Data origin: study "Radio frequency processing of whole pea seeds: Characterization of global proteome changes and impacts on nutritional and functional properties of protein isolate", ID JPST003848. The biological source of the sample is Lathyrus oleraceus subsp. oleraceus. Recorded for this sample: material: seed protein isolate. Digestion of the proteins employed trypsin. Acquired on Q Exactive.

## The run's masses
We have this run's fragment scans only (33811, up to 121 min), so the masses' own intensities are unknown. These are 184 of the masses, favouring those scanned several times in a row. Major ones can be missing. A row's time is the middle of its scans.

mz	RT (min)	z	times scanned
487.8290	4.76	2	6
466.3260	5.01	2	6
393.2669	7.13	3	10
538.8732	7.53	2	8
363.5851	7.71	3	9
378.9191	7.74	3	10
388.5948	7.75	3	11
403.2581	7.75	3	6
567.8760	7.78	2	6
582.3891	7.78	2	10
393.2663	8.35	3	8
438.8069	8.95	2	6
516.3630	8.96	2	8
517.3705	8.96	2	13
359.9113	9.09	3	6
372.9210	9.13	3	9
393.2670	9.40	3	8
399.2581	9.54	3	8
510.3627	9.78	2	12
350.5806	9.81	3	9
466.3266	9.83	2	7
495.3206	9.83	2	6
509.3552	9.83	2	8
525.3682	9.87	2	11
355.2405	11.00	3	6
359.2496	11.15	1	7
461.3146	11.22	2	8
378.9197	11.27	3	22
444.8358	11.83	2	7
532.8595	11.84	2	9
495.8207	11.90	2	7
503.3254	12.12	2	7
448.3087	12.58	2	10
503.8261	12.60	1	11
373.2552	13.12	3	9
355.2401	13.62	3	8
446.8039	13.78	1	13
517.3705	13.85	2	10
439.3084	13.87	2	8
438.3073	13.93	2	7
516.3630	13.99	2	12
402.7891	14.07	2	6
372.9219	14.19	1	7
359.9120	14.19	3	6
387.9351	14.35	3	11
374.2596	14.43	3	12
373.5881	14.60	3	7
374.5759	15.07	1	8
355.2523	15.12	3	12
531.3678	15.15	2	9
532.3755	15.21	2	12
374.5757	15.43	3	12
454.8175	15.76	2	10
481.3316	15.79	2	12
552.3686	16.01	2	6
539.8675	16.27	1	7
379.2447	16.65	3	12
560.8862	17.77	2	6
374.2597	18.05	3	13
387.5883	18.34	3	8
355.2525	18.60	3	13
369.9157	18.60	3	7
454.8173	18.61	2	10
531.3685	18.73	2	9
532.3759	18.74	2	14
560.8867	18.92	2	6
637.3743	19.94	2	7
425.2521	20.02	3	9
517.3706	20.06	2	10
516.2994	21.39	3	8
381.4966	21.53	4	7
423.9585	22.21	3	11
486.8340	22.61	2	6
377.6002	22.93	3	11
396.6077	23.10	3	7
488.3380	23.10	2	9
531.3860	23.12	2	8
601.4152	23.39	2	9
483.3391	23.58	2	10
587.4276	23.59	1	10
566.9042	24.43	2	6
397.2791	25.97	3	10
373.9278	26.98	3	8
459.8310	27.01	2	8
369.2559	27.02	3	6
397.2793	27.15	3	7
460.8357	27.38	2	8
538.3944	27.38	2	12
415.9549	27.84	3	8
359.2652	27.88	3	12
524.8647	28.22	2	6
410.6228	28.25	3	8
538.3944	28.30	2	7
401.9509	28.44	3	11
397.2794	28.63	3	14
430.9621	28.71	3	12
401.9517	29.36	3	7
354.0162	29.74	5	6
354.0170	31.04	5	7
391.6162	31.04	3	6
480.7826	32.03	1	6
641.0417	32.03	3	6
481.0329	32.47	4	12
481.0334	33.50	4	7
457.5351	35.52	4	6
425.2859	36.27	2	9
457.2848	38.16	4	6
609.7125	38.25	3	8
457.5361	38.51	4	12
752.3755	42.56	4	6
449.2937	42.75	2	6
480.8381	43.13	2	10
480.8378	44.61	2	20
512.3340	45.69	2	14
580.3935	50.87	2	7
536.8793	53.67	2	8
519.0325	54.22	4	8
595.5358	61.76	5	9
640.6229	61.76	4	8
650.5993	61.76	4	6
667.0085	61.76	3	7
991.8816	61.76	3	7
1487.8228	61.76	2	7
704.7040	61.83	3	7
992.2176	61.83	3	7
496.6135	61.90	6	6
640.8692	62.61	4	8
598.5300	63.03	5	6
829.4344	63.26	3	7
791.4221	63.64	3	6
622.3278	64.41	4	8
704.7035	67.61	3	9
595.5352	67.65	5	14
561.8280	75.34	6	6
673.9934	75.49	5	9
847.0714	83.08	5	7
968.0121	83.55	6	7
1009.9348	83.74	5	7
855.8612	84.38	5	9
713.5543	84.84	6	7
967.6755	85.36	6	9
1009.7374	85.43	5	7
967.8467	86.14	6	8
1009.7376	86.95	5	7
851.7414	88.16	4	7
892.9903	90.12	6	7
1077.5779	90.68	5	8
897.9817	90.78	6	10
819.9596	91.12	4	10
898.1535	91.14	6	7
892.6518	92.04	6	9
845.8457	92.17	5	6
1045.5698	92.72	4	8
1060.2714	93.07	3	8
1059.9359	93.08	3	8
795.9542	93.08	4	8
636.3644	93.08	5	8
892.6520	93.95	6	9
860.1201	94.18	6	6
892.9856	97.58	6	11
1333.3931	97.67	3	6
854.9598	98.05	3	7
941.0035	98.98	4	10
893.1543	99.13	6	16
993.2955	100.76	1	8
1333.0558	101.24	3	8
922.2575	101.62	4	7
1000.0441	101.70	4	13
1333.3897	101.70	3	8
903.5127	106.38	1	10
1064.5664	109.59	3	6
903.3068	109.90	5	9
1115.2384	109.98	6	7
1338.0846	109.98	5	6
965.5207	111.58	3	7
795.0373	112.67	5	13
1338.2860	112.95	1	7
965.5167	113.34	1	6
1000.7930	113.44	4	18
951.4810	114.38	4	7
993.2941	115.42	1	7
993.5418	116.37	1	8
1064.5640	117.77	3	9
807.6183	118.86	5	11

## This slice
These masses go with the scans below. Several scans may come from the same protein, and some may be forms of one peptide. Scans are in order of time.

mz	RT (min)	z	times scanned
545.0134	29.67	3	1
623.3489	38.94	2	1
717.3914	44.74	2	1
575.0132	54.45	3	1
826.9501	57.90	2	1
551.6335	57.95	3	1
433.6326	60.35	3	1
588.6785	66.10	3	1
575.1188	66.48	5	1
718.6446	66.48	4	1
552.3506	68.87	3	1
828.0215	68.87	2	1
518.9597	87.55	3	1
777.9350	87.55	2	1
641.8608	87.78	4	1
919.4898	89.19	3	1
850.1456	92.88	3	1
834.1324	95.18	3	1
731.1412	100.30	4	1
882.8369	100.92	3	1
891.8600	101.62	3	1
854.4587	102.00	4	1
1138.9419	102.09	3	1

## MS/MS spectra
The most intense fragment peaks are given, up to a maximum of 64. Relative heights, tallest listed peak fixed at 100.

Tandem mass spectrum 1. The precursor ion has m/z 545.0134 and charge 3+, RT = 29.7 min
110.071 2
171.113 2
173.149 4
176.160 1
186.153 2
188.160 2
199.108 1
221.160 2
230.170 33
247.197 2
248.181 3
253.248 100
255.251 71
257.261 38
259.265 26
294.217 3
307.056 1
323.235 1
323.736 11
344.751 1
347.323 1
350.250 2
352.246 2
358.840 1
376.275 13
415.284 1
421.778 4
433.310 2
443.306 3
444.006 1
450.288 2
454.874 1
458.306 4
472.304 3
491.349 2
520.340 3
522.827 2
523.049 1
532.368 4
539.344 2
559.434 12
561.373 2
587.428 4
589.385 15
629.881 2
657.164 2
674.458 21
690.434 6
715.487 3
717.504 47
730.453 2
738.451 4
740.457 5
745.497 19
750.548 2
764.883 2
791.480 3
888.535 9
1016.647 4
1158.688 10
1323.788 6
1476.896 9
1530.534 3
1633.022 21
Ion assignments: whole tag (230.170); b1++ (294.217); y1+ (376.275); b4++ (421.778); b5++ (472.304); b6++ (522.827); y3+ (532.368); a1+ (559.434); b1+ (587.428); y4+ (589.385); b2+ (674.458); y5+ (690.434); a3+ (717.504); b3+ (745.497); y6+ (791.480); y7+ (888.535); b8+ (1158.688); precursor+ (1633.022)
Peptide candidates:
1) (+229.16)-K(+229.16)SAPTTGGVK(+229.16) (99%)
Source protein: Histone H3 (KIW84_014383, A0A9D5BMK7)

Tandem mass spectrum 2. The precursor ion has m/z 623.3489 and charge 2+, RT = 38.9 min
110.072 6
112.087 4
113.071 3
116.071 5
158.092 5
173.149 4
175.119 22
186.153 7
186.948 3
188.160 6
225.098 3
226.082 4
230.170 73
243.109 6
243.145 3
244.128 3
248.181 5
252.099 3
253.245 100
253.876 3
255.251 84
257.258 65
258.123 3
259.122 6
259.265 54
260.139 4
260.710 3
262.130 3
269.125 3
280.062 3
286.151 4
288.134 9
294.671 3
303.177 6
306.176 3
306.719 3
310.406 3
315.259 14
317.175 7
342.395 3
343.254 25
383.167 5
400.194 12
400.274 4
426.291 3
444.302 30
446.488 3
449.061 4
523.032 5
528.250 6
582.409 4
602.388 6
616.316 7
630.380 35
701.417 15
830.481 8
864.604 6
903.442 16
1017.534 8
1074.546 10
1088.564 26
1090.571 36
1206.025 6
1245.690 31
Ion assignments: Imm-R-NH3 (112.087); y1-NH3+ (158.092); y1+ (175.119); whole tag (230.170); y2-NH3+ (286.151); y2+ (303.177); a1+ (315.259); b1+ (343.254); y3-NH3+ (400.194); b2-H2O+ (426.291); b2+ (444.302); y4-NH3+ (528.250); a3+ (602.388); y5+ (616.316); b3+ (630.380); b4+ (701.417); y7+ (903.442); precursor+ (1245.690)
Peptide candidates:
1) (+229.16)-LTWAQNQR (99%)
Source protein: hydroxyacylglutathione hydrolase (KIW84_021973, A0A9D5B4P6)

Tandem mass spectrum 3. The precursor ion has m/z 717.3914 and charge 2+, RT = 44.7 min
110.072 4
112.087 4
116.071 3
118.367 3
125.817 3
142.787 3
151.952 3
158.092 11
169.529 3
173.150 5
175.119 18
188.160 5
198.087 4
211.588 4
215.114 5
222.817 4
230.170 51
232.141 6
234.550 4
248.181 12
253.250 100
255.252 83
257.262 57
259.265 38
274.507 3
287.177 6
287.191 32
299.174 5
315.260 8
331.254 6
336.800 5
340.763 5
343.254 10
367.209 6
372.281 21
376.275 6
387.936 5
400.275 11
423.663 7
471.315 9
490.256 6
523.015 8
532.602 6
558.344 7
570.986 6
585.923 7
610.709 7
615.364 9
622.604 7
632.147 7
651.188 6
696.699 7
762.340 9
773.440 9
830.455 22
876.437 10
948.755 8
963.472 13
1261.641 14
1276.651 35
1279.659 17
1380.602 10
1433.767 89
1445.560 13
Ion assignments: Imm-R-NH3 (112.087); y1-NH3+ (158.092); y1+ (175.119); y2-NH3+ (215.114); whole tag (230.170); y2+ (232.141); b1+ (287.191); internal AGLG (299.174); a2+ (372.281); b2+ (400.275); b3+ (471.315); b4+ (558.344); b5+ (615.364); b7+ (773.440); b8+ (830.455); y10+ (876.437); y11+ (963.472); precursor+ (1433.767)
Peptide candidates:
1) (+229.16)-GLASGASGMAGLGR (99%)
Source protein: GLC7-interacting protein 2 (KIW84_061702, A0A9D4W6E2)

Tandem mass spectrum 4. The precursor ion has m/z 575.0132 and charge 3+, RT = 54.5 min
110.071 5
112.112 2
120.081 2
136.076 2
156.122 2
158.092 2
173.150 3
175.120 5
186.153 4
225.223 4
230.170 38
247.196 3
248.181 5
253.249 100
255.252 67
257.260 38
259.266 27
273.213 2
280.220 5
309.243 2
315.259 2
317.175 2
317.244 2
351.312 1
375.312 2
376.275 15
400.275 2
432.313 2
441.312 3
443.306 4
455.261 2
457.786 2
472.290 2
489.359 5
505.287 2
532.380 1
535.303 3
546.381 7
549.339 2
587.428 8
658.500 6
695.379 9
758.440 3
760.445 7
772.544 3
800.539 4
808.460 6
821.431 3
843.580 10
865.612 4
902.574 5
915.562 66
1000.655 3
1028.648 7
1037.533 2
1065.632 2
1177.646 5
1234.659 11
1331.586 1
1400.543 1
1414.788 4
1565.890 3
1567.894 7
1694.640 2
Ion assignments: whole tag (230.170); y1+ (376.275); y2+ (489.359); y3+ (546.381); b1+ (587.428); a2+ (658.500); y4+ (695.379); a3+ (772.544); b3+ (800.539); y5+ (808.460); b4+ (915.562); a5+ (1000.655); b5+ (1028.648); y7+ (1037.533); b6+ (1177.646); b7+ (1234.659)
Peptide candidates:
1) [+229.1629]-K[+229.1629]VNDLC[+45.9877]GIK[+229.1629] (90%)
Source protein: 26S proteasome regulatory subunit 7 (KIW84_045619, A0A9D4XKM9)

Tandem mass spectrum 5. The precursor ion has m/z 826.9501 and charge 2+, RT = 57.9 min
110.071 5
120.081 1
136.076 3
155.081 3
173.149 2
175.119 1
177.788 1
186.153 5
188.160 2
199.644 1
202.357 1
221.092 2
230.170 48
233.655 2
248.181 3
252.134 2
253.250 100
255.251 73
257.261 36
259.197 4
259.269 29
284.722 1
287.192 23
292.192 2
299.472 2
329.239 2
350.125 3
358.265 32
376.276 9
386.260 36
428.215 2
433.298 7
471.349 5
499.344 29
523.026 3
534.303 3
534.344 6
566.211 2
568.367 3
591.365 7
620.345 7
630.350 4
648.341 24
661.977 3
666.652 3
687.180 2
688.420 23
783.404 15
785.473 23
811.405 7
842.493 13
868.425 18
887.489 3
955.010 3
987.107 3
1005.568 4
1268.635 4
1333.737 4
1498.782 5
Ion assignments: Imm-Y (136.076); internal GP (155.081); internal YG (221.092); whole tag (230.170); internal GPP (252.134); a1+ (259.197); b1+ (287.192); a2+ (358.265); y1+ (376.276); b2+ (386.260); y2+ (433.298); a3+ (471.349); b3+ (499.344); y3+ (534.344); y4+ (591.365); a4+ (620.345); b4+ (648.341); y5+ (688.420); a5+ (783.404); y6+ (785.473); b5+ (811.405); y7+ (842.493); b6+ (868.425)
Peptide candidates:
1) [+229.1629]-GVLC[+45.9877]YGPPGTGK[+229.1629] (90%)
Source protein: 26S proteasome regulatory subunit 7 (KIW84_045619, A0A9D4XKM9)

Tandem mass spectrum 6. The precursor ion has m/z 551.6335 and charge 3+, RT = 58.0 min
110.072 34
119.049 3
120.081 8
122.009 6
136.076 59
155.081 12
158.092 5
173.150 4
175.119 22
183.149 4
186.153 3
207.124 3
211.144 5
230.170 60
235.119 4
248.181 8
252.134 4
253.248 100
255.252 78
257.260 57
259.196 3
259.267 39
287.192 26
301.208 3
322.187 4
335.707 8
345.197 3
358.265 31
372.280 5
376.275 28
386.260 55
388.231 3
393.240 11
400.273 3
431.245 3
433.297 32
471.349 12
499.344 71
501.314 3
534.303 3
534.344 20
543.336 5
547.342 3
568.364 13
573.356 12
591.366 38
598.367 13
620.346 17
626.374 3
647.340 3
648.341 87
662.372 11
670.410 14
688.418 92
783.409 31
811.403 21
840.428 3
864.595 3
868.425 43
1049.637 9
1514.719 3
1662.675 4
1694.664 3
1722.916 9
The same neutral mass as scan 5, in a different charge state and at about the same time. Shared peaks include scan 5's b4+, b5+, b6+, y1+, y2+, y3+, y4+ and y5+.
Ion assignments: Imm-Y (136.076); internal GP (155.081); whole tag (230.170); internal GPP (252.134); a1+ (259.196); b1+ (287.192); y5-H2O++ (335.707); a2+ (358.265); y1+ (376.275); b2+ (386.260); y6++ (393.240); y2+ (433.297); a3+ (471.349); b3+ (499.344); y3+ (534.344); y4-H2O+ (573.356); y4+ (591.366); a4+ (620.346); b4+ (648.341); y5-H2O+ (670.410); y5+ (688.418); a5+ (783.409); b5+ (811.403); a6+ (840.428); b6+ (868.425)
Peptide candidates:
1) [+229.1629]-GVLC[+45.9877]YGPPGTGK[+229.1629] (90%)
Source protein: 26S proteasome regulatory subunit 7 (KIW84_045619, A0A9D4XKM9)

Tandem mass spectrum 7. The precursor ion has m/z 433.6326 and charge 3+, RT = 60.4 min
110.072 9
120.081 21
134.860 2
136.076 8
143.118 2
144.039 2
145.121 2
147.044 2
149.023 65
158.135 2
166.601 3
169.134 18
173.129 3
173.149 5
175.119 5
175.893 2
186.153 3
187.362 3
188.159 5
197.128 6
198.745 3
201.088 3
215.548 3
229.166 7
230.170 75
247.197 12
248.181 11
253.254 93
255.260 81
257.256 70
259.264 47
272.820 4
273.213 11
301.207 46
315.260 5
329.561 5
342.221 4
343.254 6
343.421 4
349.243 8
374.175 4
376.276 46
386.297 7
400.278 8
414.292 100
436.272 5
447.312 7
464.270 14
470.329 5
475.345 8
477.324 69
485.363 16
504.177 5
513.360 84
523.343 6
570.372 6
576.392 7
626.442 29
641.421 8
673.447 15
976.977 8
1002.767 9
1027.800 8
Ion assignments: whole tag (230.170); a1+ (273.213); b1+ (301.207); y1+ (376.276); a2+ (386.297); b2+ (414.292); y2+ (477.324); a3+ (485.363); b3+ (513.360); y3+ (576.392); b4+ (626.442); y4+ (673.447)
Peptide candidates:
1) (+229.16)-ALVLPVTK(+229.16) (98%)
Source protein: GLC7-interacting protein 2 (KIW84_061702, A0A9D4W6E2)

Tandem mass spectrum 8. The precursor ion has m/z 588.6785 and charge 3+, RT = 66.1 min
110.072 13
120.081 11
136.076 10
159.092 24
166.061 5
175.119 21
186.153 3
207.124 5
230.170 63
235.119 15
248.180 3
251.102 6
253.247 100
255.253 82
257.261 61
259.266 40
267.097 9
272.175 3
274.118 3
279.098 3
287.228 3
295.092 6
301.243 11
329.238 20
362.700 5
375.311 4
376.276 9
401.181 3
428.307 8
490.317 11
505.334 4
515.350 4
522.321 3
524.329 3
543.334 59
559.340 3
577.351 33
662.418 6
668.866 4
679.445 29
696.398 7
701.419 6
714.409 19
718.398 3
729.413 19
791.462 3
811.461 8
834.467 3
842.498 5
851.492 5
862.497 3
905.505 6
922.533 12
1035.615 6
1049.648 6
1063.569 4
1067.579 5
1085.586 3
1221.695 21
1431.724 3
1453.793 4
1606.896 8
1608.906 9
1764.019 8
Ion assignments: Imm-F (120.081); Imm-W (159.092); y1+ (175.119); whole tag (230.170); a1+ (301.243); b1+ (329.238); internal VDW (401.181); b2+ (428.307); y2-NH3+ (515.350); b3+ (543.334); y3-NH3+ (662.418); y9++ (668.866); y3+ (679.445); a4+ (701.419); y10++ (718.398); b4+ (729.413); y5-NH3+ (834.467); b5+ (842.498); y5+ (851.492); y6-NH3+ (905.505); y6+ (922.533); y7+ (1035.615); b8-H2O+ (1067.579); b8+ (1085.586); y8+ (1221.695); precursor+ (1764.019)
Peptide candidates:
1) (+229.16)-VVDWLAGDFK(+229.16)R (99%)
Source protein: Stromal 70 kDa heat shock-related protein, chloroplastic (HSP70, Q02028)

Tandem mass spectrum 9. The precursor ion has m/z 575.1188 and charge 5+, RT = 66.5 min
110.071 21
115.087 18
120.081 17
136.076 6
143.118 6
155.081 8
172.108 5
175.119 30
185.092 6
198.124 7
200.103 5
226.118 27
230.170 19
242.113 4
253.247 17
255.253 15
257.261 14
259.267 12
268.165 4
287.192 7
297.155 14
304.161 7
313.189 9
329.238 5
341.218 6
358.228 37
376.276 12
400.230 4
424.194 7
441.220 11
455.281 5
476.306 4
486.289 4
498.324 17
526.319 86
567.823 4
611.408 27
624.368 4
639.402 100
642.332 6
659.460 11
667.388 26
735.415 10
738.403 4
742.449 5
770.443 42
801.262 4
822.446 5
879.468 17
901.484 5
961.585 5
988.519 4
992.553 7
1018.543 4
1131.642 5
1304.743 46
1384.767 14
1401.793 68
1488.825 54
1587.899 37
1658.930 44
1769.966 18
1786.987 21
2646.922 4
Ion assignments: Imm-H (110.071); internal PG (155.081); internal QA-CO (172.108); y1+ (175.119); internal SP (185.092); internal PQ-CO (198.124); internal QA (200.103); internal PQ (226.118); whole tag (230.170); internal SPG (242.113); internal PGL (268.165); b1+ (287.192); internal PQA (297.155); y2+ (304.161); b2+ (358.228); y3-NH3+ (424.194); y3+ (441.220); b3+ (455.281); a4+ (498.324); b4+ (526.319); y9++ (567.823); a5+ (611.408); y10++ (624.368); b5+ (639.402); y5+ (667.388); a6+ (742.449); b6+ (770.443); y7+ (879.468); b7+ (901.484); b8+ (988.519); y8-NH3+ (1018.543); y11+ (1304.743); y12-NH3+ (1384.767); y12+ (1401.793); y13+ (1488.825); y14+ (1587.899); y15+ (1658.930); y16-NH3+ (1769.966); y16+ (1786.987)
Peptide candidates:
1) (+229.16)-GAPALMMSPQAVSPGLVRPDLLHER (99%)
Source protein: Oil body-associated protein 2A (KIW84_015179, A0A9D5BQ22)

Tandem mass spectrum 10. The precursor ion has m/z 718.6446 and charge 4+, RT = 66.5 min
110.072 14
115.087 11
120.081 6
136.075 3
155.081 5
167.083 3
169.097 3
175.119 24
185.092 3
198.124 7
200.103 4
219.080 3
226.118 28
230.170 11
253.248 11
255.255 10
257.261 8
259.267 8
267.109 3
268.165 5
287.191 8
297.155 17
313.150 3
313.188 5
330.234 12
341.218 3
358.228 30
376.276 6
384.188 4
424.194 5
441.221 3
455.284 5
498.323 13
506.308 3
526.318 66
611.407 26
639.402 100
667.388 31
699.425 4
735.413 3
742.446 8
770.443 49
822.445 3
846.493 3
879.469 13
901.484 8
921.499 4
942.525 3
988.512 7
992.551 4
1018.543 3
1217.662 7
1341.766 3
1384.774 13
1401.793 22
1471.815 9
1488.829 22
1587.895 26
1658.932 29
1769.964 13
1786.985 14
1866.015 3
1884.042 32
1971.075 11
The same neutral mass as scan 9, in a different charge state and at about the same time. Recurring here: that scan's y3+, y5+, y7+, y12+, y13+, y14+, y15+ and y16+.
Ion assignments: Imm-H (110.072); internal PG (155.081); internal SP-H2O (167.083); internal AP (169.097); y1+ (175.119); internal SP (185.092); internal PQ-CO (198.124); internal QA (200.103); internal MS (219.080); internal PQ (226.118); whole tag (230.170); internal HE (267.109); internal PGL (268.165); b1+ (287.191); internal PQA (297.155); internal SPQ (313.150); a2+ (330.234); b2+ (358.228); internal SPQA (384.188); y3-NH3+ (424.194); y3+ (441.221); b3+ (455.284); a4+ (498.323); b4+ (526.318); a5+ (611.407); b5+ (639.402); y5+ (667.388); a6+ (742.446); b6+ (770.443); y7+ (879.469); b7+ (901.484); y17++ (942.525); b8+ (988.512); y8-NH3+ (1018.543); y12-NH3+ (1384.774); y12+ (1401.793); y13+ (1488.829); y14+ (1587.895); y15+ (1658.932); y16-NH3+ (1769.964); y16+ (1786.985); y17+ (1884.042); y18+ (1971.075)
Peptide candidates:
1) (+229.16)-GAPALMMSPQAVSPGLVRPDLLHER (99%)
Source protein: Oil body-associated protein 2A (KIW84_015179, A0A9D5BQ22)

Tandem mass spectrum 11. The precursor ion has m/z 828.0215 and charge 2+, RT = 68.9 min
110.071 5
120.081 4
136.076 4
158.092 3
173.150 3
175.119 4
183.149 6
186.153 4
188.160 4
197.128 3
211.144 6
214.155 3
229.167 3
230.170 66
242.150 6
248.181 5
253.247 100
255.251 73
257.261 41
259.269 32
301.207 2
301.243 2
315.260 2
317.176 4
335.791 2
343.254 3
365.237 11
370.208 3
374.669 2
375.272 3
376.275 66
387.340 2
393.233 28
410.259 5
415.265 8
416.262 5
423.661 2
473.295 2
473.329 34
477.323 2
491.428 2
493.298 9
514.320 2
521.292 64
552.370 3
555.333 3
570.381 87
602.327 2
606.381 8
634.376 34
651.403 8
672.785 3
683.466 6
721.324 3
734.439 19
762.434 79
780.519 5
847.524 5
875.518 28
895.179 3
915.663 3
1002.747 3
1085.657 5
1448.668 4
Ion assignments: Imm-Y (136.076); internal IP-CO (183.149); internal IP (211.144); internal QI-CO (214.155); whole tag (230.170); internal QI (242.150); a1+ (365.237); internal QIQ (370.208); y1+ (376.275); b1+ (393.233); y2+ (473.329); a2+ (493.298); b2+ (521.292); y3-H2O+ (552.370); y3+ (570.381); a3+ (606.381); b3+ (634.376); y4+ (683.466); a4+ (734.439); b4+ (762.434); y5+ (780.519); a5+ (847.524); b5+ (875.518); b7+ (1085.657)
Peptide candidates:
1) (+229.16)-YQIQIPLPPK(+229.16) (99%)
Source protein: 26S proteasome regulatory subunit 7 (KIW84_045619, A0A9D4XKM9)

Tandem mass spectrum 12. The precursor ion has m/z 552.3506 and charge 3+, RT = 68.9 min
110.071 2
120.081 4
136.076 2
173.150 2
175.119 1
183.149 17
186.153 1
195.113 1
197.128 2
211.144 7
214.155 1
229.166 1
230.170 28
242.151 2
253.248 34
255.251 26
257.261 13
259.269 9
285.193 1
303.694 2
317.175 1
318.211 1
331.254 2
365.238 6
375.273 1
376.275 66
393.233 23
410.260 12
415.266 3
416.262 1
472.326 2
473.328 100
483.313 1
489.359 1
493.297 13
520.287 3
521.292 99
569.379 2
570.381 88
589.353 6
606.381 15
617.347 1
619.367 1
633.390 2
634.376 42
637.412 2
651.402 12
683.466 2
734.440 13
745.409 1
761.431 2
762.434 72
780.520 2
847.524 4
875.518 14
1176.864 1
Same neutral mass as scan 11, in a different charge state and at about the same time. Shared peaks include that scan's b3+, b4+, b5+, y1+, y2+, y3+, y4+ and y5+.
Ion assignments: Imm-Y (136.076); internal IP-CO (183.149); internal PP (195.113); internal IP (211.144); internal QI-CO (214.155); whole tag (230.170); internal QI (242.151); a1+ (365.238); y1+ (376.275); b1+ (393.233); y2+ (473.328); a2+ (493.297); b2+ (521.292); y3+ (570.381); a3+ (606.381); b3-NH3+ (617.347); b3+ (634.376); y4+ (683.466); a4+ (734.440); b4-NH3+ (745.409); b4+ (762.434); y5+ (780.520); a5+ (847.524); b5+ (875.518)
Peptide candidates:
1) (+229.16)-YQIQIPLPPK(+229.16) (99%)
Source protein: 26S proteasome regulatory subunit 7 (KIW84_045619, A0A9D4XKM9)

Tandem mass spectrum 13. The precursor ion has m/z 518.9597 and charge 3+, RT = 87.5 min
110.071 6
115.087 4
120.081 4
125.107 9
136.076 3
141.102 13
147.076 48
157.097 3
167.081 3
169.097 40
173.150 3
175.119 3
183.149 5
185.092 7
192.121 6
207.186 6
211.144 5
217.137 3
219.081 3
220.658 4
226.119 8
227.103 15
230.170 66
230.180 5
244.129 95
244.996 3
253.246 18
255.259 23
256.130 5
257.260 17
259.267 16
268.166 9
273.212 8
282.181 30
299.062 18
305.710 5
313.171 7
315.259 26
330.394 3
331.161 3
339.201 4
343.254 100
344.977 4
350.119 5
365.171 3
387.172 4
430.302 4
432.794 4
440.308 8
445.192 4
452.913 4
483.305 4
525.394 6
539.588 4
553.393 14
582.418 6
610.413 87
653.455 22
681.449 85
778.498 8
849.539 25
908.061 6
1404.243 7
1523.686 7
Ion assignments: internal AP-CO (141.102); y1+ (147.076); internal SP-CO (157.097); internal SP-H2O (167.081); internal AP (169.097); internal PL-CO (183.149); internal SP (185.092); internal PL (211.144); internal MS (219.081); y2-H2O+ (226.119); y2-NH3+ (227.103); whole tag (230.170); y2+ (244.129); internal PLG (268.166); internal PAL (282.181); a1+ (315.259); y3+ (331.161); internal PLGA (339.201); b1+ (343.254); internal MMS (350.119); b2+ (440.308); a3+ (525.394); b3+ (553.393); a4+ (582.418); b4+ (610.413); a5+ (653.455); b5+ (681.449); b6+ (778.498); b7+ (849.539)
Peptide candidates:
1) (+229.16)-LPLGAPALMMSPQ (99%)
Source protein: Oil body-associated protein 2A (KIW84_015179, A0A9D5BQ22)

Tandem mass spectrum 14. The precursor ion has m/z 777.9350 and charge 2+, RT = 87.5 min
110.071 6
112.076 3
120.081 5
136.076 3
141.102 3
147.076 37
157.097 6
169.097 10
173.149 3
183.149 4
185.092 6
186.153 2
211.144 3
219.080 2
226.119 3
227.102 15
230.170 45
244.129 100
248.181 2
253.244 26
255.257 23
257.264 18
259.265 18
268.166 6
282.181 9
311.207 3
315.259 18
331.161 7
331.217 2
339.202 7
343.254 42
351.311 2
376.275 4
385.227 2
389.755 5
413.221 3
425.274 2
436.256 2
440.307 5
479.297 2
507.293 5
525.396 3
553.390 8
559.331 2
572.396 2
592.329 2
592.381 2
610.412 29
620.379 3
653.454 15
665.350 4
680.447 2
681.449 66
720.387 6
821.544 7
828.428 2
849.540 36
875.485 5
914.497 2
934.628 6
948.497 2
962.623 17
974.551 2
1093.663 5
The same neutral mass as scan 13, at another charge and at about the same time. The peaks in common include that scan's b2+, b3+, b4+, b5+, b7+, y1+, y2+ and y3+.
Ion assignments: internal AP-CO (141.102); y1+ (147.076); internal SP-CO (157.097); internal AP (169.097); internal PL-CO (183.149); internal SP (185.092); internal PL (211.144); internal MS (219.080); y2-H2O+ (226.119); y2-NH3+ (227.102); whole tag (230.170); y2+ (244.129); internal PLG (268.166); internal PAL (282.181); a1+ (315.259); y3+ (331.161); internal PLGA (339.202); b1+ (343.254); internal PALM (413.221); internal PLGAP (436.256); b2+ (440.307); internal PLGAPA (507.293); a3+ (525.396); b3+ (553.390); b4+ (610.412); a5+ (653.454); b5+ (681.449); a7+ (821.544); b7+ (849.540); a8+ (934.628); b8+ (962.623); b9+ (1093.663)
Peptide candidates:
1) (+229.16)-LPLGAPALMMSPQ (99%)
Source protein: Oil body-associated protein 2A (KIW84_015179, A0A9D5BQ22)

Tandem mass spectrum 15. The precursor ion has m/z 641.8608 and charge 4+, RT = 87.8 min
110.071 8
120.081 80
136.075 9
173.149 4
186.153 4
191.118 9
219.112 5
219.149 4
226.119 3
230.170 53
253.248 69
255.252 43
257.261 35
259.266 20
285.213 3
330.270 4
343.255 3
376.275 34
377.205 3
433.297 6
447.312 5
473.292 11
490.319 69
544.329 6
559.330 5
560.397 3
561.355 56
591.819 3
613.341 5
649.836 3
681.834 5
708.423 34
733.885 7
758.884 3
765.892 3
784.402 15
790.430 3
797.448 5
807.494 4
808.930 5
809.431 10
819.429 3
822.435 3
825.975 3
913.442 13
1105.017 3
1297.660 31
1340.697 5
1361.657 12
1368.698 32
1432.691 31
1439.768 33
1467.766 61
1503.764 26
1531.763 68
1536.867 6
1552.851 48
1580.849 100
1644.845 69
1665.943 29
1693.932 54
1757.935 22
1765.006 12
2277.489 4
Ion assignments: Imm-F (120.081); whole tag (230.170); y1+ (376.275); b1+ (377.205); y2-NH3+ (473.292); y2+ (490.319); y3-NH3+ (544.329); y3+ (561.355); y4+ (708.423); b5-CH4SO+ (784.402); y5+ (807.494); b6-CH4SO+ (913.442); b9-CH4SO+ (1297.660); b9+ (1361.657); b10-CH4SO+ (1368.698); b10+ (1432.691); b11-CH4SO+ (1467.766); a11+ (1503.764); b11+ (1531.763); b12-CH4SO+ (1580.849); b12+ (1644.845); b13-CH4SO+ (1693.932); b13+ (1757.935)
Peptide candidates:
1) (+229.16)-M(+15.99)LNEDELRDAVLLVFANK(+229.16) (99%)
Source protein: ADP-ribosylation factor (KIW84_023162, A0A9D5BBI8)

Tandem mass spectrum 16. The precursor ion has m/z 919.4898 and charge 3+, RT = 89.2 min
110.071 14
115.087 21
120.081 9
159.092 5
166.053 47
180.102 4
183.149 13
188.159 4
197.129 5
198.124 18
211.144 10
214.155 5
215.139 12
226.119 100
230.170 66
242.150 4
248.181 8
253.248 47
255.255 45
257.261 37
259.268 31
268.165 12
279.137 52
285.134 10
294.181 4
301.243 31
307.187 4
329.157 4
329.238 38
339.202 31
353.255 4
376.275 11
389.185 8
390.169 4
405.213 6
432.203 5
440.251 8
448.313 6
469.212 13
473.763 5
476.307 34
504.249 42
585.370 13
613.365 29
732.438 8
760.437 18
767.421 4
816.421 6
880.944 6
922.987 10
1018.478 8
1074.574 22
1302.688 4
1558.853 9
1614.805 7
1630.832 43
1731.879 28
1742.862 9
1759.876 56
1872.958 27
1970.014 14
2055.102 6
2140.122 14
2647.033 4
Ion assignments: no assignments
Peptide candidates: unidentified

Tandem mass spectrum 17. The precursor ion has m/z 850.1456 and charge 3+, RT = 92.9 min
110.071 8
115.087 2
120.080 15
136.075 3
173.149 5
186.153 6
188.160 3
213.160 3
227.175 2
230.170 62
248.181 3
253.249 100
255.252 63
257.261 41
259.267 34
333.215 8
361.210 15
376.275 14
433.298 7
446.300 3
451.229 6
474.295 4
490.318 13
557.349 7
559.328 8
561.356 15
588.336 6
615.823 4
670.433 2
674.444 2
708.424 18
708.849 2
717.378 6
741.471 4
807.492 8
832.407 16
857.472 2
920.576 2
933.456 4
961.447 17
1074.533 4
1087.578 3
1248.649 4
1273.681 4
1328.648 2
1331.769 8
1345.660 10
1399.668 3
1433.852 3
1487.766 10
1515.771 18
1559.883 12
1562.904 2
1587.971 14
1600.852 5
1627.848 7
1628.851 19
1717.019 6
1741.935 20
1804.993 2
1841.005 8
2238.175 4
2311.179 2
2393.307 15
Compared with scan 15, the neutral mass is about 16.00 Da lighter. Shared peaks include that scan's y1+, y2+, y3+, y4+ and y5+. Moved by the same mass: scan 15's b1+ to 361.210, b9+ to 1345.660, b11+ to 1515.771, b12+ to 1628.851, b13+ to 1741.935.
Ion assignments: Imm-F (120.080); whole tag (230.170); a1+ (333.215); b1+ (361.210); y1+ (376.275); a2+ (446.300); b2+ (474.295); y2+ (490.318); y3+ (561.356); b3+ (588.336); b8++ (615.823); y4+ (708.424); b10++ (708.849); b4+ (717.378); y5+ (807.492); b5+ (832.407); y6+ (920.576); a6+ (933.456); b6+ (961.447); b7+ (1074.533); b9+ (1345.660); b10-NH3+ (1399.668); a11+ (1487.766); b11+ (1515.771); y12+ (1587.971); a12+ (1600.852); b12+ (1628.851); y13+ (1717.019); b13+ (1741.935); b14+ (1841.005)
Peptide candidates:
1) (+229.16)-MLNEDELRDAVLLVFANK(+229.16) (99%)
Source protein: ADP-ribosylation factor (KIW84_023162, A0A9D5BBI8)

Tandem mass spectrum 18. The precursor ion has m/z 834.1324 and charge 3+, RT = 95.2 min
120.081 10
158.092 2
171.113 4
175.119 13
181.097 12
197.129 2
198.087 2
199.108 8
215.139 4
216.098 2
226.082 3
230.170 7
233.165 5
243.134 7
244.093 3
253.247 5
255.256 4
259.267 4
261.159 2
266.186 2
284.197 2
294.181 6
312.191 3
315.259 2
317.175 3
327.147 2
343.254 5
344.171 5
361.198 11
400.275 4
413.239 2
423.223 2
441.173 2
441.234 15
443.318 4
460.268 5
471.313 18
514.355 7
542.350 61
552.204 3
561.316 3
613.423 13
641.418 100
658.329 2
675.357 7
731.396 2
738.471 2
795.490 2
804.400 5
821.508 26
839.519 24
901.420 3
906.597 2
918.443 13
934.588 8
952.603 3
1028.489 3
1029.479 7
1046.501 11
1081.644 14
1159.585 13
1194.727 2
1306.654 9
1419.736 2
Ion assignments: Imm-F (120.081); y1-NH3+ (158.092); internal AV (171.113); y1+ (175.119); internal PT-H2O (181.097); internal VP (197.129); internal NT-H2O (198.087); internal PT (199.108); internal TI (215.139); internal NT (216.098); internal NE-H2O (226.082); whole tag (230.170); internal LF-CO (233.165); internal IE (243.134); internal NE (244.093); internal LF (261.159); internal PTI-H2O (294.181); internal PTI (312.191); a1+ (315.259); b1+ (343.254); y2-NH3+ (344.171); y2+ (361.198); b2+ (400.275); internal PTIE (441.234); a3+ (443.318); y3+ (460.268); b3+ (471.313); a4+ (514.355); b4+ (542.350); y4+ (561.316); a5+ (613.423); b5+ (641.418); y5-NH3+ (658.329); y5+ (675.357); b6+ (738.471); y6+ (804.400); b7-H2O+ (821.508); b7+ (839.519); y7-NH3+ (901.420); y7+ (918.443); b8-H2O+ (934.588); b8+ (952.603); y8-H2O+ (1028.489); y8-NH3+ (1029.479); y8+ (1046.501); b9+ (1081.644); y9+ (1159.585); b10+ (1194.727); y10+ (1306.654); y11+ (1419.736)
Peptide candidates:
1) (+229.16)-LGAAVPTIELFLQNENTVWR (99%)
Source protein: GLC7-interacting protein 2 (KIW84_061702, A0A9D4W6E2)

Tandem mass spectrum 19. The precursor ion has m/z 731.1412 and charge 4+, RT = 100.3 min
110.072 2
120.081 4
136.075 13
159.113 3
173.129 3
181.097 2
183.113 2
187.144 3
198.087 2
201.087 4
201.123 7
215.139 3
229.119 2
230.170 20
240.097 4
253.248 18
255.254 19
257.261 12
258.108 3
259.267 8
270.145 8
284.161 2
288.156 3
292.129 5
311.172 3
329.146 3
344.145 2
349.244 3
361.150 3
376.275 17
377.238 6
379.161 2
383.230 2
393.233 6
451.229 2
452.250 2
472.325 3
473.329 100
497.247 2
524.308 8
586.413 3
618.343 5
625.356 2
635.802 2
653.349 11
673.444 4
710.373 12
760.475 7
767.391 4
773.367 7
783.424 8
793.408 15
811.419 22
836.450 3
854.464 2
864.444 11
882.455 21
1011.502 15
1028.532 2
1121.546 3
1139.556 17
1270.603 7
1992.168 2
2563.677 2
Ion assignments: Imm-F (120.081); Imm-Y (136.075); internal SL-CO (173.129); internal SL-H2O (183.113); internal TL-CO (187.144); internal AE (201.087); internal SL (201.123); internal TL (215.139); whole tag (230.170); internal EQ-H2O (240.097); internal EQ (258.108); internal SLS-H2O (270.145); internal SLS (288.156); internal YQ (292.129); internal AEQ (329.146); a1+ (349.244); internal YQS-H2O (361.150); y1+ (376.275); b1+ (377.238); internal YQS (379.161); y2+ (473.329); b2+ (524.308); y3+ (586.413); a3+ (625.356); b3+ (653.349); y4+ (673.444); b4+ (710.373); y5+ (760.475); a5+ (783.424); b5-H2O+ (793.408); b5+ (811.419); a6+ (854.464); b6-H2O+ (864.444); b6+ (882.455); b7+ (1011.502); b8-H2O+ (1121.546); b8+ (1139.556); b9+ (1270.603)
Peptide candidates:
1) (+229.16)-FFEGTAEQMYQSLSVTLSSLPK(+229.16) (99%)
Source protein: hydroxyacylglutathione hydrolase (KIW84_021973, A0A9D5B4P6)

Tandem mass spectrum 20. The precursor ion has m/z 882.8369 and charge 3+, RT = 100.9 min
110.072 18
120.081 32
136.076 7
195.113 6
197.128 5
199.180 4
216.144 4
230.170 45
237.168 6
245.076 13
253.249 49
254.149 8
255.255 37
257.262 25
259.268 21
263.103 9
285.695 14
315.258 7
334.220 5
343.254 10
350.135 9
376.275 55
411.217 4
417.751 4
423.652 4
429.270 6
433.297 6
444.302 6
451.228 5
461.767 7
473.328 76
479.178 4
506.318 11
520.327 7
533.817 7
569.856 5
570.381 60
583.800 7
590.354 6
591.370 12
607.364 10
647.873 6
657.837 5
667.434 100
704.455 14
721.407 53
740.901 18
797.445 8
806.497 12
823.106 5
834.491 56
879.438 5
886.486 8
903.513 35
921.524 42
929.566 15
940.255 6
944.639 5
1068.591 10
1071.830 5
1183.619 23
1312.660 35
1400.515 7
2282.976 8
Ion assignments: Imm-F (120.081); Imm-Y (136.076); internal PP (195.113); whole tag (230.170); y2++ (237.168); internal DE (245.076); internal FD (263.103); y3++ (285.695); a1+ (315.258); y4++ (334.220); b1+ (343.254); internal SFD (350.135); y1+ (376.275); y2+ (473.328); internal SFDE (479.178); b2+ (506.318); y3+ (570.381); b3+ (607.364); y4+ (667.434); b4+ (721.407); a5+ (806.497); b5+ (834.491); b6-H2O+ (903.513); b6+ (921.524); b7+ (1068.591); b8+ (1183.619); b9+ (1312.660)
Peptide candidates:
1) (+229.16)-LYTNISFDELGTLLGIPPPK(+229.16) (90%)
Source protein: COP9 signalosome complex subunit 4 (KIW84_074812, A0A9D4VTR6)

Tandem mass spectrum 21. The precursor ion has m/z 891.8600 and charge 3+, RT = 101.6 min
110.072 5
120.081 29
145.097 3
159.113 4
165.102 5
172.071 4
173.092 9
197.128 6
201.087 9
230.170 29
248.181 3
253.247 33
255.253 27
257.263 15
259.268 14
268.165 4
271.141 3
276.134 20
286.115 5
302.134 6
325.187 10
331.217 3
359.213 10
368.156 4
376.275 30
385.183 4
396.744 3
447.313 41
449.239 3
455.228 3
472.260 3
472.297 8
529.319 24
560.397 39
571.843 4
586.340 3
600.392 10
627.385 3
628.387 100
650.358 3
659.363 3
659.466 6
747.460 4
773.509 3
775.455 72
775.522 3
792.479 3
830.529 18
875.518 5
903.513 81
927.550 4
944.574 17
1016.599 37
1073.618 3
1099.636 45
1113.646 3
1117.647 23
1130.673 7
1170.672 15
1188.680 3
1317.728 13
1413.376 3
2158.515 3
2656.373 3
Ion assignments: Imm-F (120.081); internal TA-CO (145.097); internal NG (172.071); internal TA (173.092); internal AE (201.087); whole tag (230.170); internal VNG (271.141); internal FQ (276.134); internal NGN (286.115); internal TAE (302.134); a1+ (331.217); b1+ (359.213); y1+ (376.275); internal VNGN (385.183); y2+ (447.313); b2+ (472.297); b3+ (529.319); y3+ (560.397); a4+ (600.392); b4+ (628.387); y4+ (659.466); a5+ (747.460); y5+ (773.509); b5+ (775.455); y6+ (830.529); a6+ (875.518); b6+ (903.513); y7-NH3+ (927.550); y7+ (944.574); b7+ (1016.599); b8-H2O+ (1099.636); y9-NH3+ (1113.646); b8+ (1117.647); y9+ (1130.673); b9-H2O+ (1170.672); b9+ (1188.680); b10+ (1317.728)
Peptide candidates:
1) (+229.16)-ELGVFQLTAELLSVNGNVIAK(+229.16) (99%)
Source protein: Seipin-1 (KIW84_033424, A0A9D4XY14)

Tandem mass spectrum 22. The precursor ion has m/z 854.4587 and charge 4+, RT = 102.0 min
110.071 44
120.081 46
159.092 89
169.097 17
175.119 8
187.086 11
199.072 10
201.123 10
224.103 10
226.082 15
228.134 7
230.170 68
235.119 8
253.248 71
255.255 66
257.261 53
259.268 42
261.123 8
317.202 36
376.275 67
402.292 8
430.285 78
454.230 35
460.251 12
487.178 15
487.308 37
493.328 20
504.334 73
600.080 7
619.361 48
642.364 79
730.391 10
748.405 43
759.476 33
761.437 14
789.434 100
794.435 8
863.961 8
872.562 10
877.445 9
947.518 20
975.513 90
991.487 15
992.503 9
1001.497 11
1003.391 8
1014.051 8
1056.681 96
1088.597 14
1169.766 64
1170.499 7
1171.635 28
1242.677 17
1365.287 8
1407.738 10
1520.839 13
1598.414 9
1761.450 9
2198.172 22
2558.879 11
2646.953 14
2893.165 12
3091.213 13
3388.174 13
Ion assignments: Imm-H (110.071); Imm-F (120.081); Imm-W (159.092); internal PA (169.097); internal LS (201.123); internal LN (228.134); whole tag (230.170); internal HP (235.119); b1+ (317.202); y1+ (376.275); a2+ (402.292); b2+ (430.285); internal PALGD (454.230); y2-NH3+ (487.308); y2+ (504.334); y3+ (619.361); b4+ (642.364); y4-H2O+ (730.391); y4+ (748.405); a5+ (761.437); b5+ (789.434); b13-H2O++ (863.961); y5+ (877.445); a6+ (947.518); b6+ (975.513); y6+ (991.487); b7+ (1088.597); b8-H2O+ (1171.635); b9-H2O+ (1242.677); b10+ (1407.738); b11+ (1520.839)
Peptide candidates:
1) (+229.16)-SIPDFWLTAFLSHPALGDLLNEEDQK(+229.16) (99%)
Source protein: NAP1- protein 2 (KIW84_055491, A0A9D5AJU2)

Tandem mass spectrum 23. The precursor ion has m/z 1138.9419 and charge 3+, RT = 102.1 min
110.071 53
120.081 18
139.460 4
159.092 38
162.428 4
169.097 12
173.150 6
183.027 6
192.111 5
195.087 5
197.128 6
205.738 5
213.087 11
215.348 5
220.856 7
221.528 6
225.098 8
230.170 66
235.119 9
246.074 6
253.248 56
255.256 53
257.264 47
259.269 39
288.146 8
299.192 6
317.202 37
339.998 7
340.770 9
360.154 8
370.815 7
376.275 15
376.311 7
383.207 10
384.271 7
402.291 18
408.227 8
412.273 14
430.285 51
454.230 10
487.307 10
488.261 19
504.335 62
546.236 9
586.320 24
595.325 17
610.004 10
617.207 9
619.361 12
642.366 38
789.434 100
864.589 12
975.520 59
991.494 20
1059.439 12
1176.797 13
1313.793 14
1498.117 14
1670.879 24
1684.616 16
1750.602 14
Same neutral mass as scan 22, at another charge and at about the same time. Recurring here: scan 22's b2+, b4+, b5+, b6+, y1+, y2+, y3+ and y6+.
Ion assignments: Imm-H (110.071); Imm-F (120.081); Imm-W (159.092); internal PA (169.097); internal PD (213.087); internal SH (225.098); whole tag (230.170); internal HP (235.119); b1+ (317.202); internal PDF (360.154); y1+ (376.275); a2+ (402.291); b2-H2O+ (412.273); b2+ (430.285); internal PALGD (454.230); y2-NH3+ (487.307); y2+ (504.335); internal PDFW (546.236); y3+ (619.361); b4+ (642.366); b5+ (789.434); b6+ (975.520); y6+ (991.494); y13+ (1670.879)
Peptide candidates:
1) (+229.16)-SIPDFWLTAFLSHPALGDLLNEEDQK(+229.16) (90%)
Source protein: NAP1- protein 2 (KIW84_055491, A0A9D5AJU2)

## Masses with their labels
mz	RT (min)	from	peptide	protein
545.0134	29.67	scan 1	(+229.16)-K(+229.16)SAPTTGGVK(+229.16)	Histone H3 (A0A9D5BMK7)
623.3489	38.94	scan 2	(+229.16)-LTWAQNQR	hydroxyacylglutathione hydrolase (A0A9D5B4P6)
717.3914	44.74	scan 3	(+229.16)-GLASGASGMAGLGR	GLC7-interacting protein 2 (A0A9D4W6E2)
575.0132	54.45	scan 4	[+229.1629]-K[+229.1629]VNDLC[+45.9877]GIK[+229.1629]	26S proteasome regulatory subunit 7 (A0A9D4XKM9)
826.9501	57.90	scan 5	[+229.1629]-GVLC[+45.9877]YGPPGTGK[+229.1629]	26S proteasome regulatory subunit 7 (A0A9D4XKM9)
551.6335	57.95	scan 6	[+229.1629]-GVLC[+45.9877]YGPPGTGK[+229.1629]	26S proteasome regulatory subunit 7 (A0A9D4XKM9)
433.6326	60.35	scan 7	(+229.16)-ALVLPVTK(+229.16)	GLC7-interacting protein 2 (A0A9D4W6E2)
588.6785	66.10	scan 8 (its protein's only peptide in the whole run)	(+229.16)-VVDWLAGDFK(+229.16)R	HSP70 (rests on one peptide)
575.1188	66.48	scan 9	(+229.16)-GAPALMMSPQAVSPGLVRPDLLHER	Oil body-associated protein 2A (A0A9D5BQ22)
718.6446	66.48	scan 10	(+229.16)-GAPALMMSPQAVSPGLVRPDLLHER	Oil body-associated protein 2A (A0A9D5BQ22)
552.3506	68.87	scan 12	(+229.16)-YQIQIPLPPK(+229.16)	26S proteasome regulatory subunit 7 (A0A9D4XKM9)
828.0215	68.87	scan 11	(+229.16)-YQIQIPLPPK(+229.16)	26S proteasome regulatory subunit 7 (A0A9D4XKM9)
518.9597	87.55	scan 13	(+229.16)-LPLGAPALMMSPQ	Oil body-associated protein 2A (A0A9D5BQ22)
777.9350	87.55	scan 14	(+229.16)-LPLGAPALMMSPQ	Oil body-associated protein 2A (A0A9D5BQ22)
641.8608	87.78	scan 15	(+229.16)-M(+15.99)LNEDELRDAVLLVFANK(+229.16)	ADP-ribosylation factor (A0A9D5BBI8)
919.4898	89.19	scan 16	unknown	-
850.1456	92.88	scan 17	(+229.16)-MLNEDELRDAVLLVFANK(+229.16)	ADP-ribosylation factor (A0A9D5BBI8)
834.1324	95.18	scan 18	(+229.16)-LGAAVPTIELFLQNENTVWR	GLC7-interacting protein 2 (A0A9D4W6E2)
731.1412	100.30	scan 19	(+229.16)-FFEGTAEQMYQSLSVTLSSLPK(+229.16)	hydroxyacylglutathione hydrolase (A0A9D5B4P6)
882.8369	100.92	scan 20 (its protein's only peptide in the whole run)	(+229.16)-LYTNISFDELGTLLGIPPPK(+229.16)	COP9 signalosome complex subunit 4 (A0A9D4VTR6) (rests on one peptide)
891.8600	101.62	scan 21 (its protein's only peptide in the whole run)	(+229.16)-ELGVFQLTAELLSVNGNVIAK(+229.16)	Seipin-1 (A0A9D4XY14) (rests on one peptide)
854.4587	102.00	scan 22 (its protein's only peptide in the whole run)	(+229.16)-SIPDFWLTAFLSHPALGDLLNEEDQK(+229.16)	NAP1- protein 2 (A0A9D5AJU2) (rests on one peptide)
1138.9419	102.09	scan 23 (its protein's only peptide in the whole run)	(+229.16)-SIPDFWLTAFLSHPALGDLLNEEDQK(+229.16)	NAP1- protein 2 (A0A9D5AJU2) (rests on one peptide)

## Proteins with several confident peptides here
- Scans 2 and 19: 2 peptides of hydroxyacylglutathione hydrolase (KIW84_021973, A0A9D5B4P6). These scans cover residues 145-166 and 198-205 of its 258 residues.
- Scans 3, 7 and 18: 3 peptides of GLC7-interacting protein 2 (KIW84_061702, A0A9D4W6E2). These scans cover residues 31-38, 170-183 and 344-363 of its 436 residues.
- Scans 4, 5, 6, 11 and 12: 3 peptides of 26S proteasome regulatory subunit 7 (KIW84_045619, A0A9D4XKM9). These scans cover residues 51-59, 140-149 and 204-215 of its 426 residues.
- Scans 9, 10, 13 and 14: 2 peptides of Oil body-associated protein 2A (KIW84_015179, A0A9D5BQ22). These scans cover residues 165-192 of its 246 residues.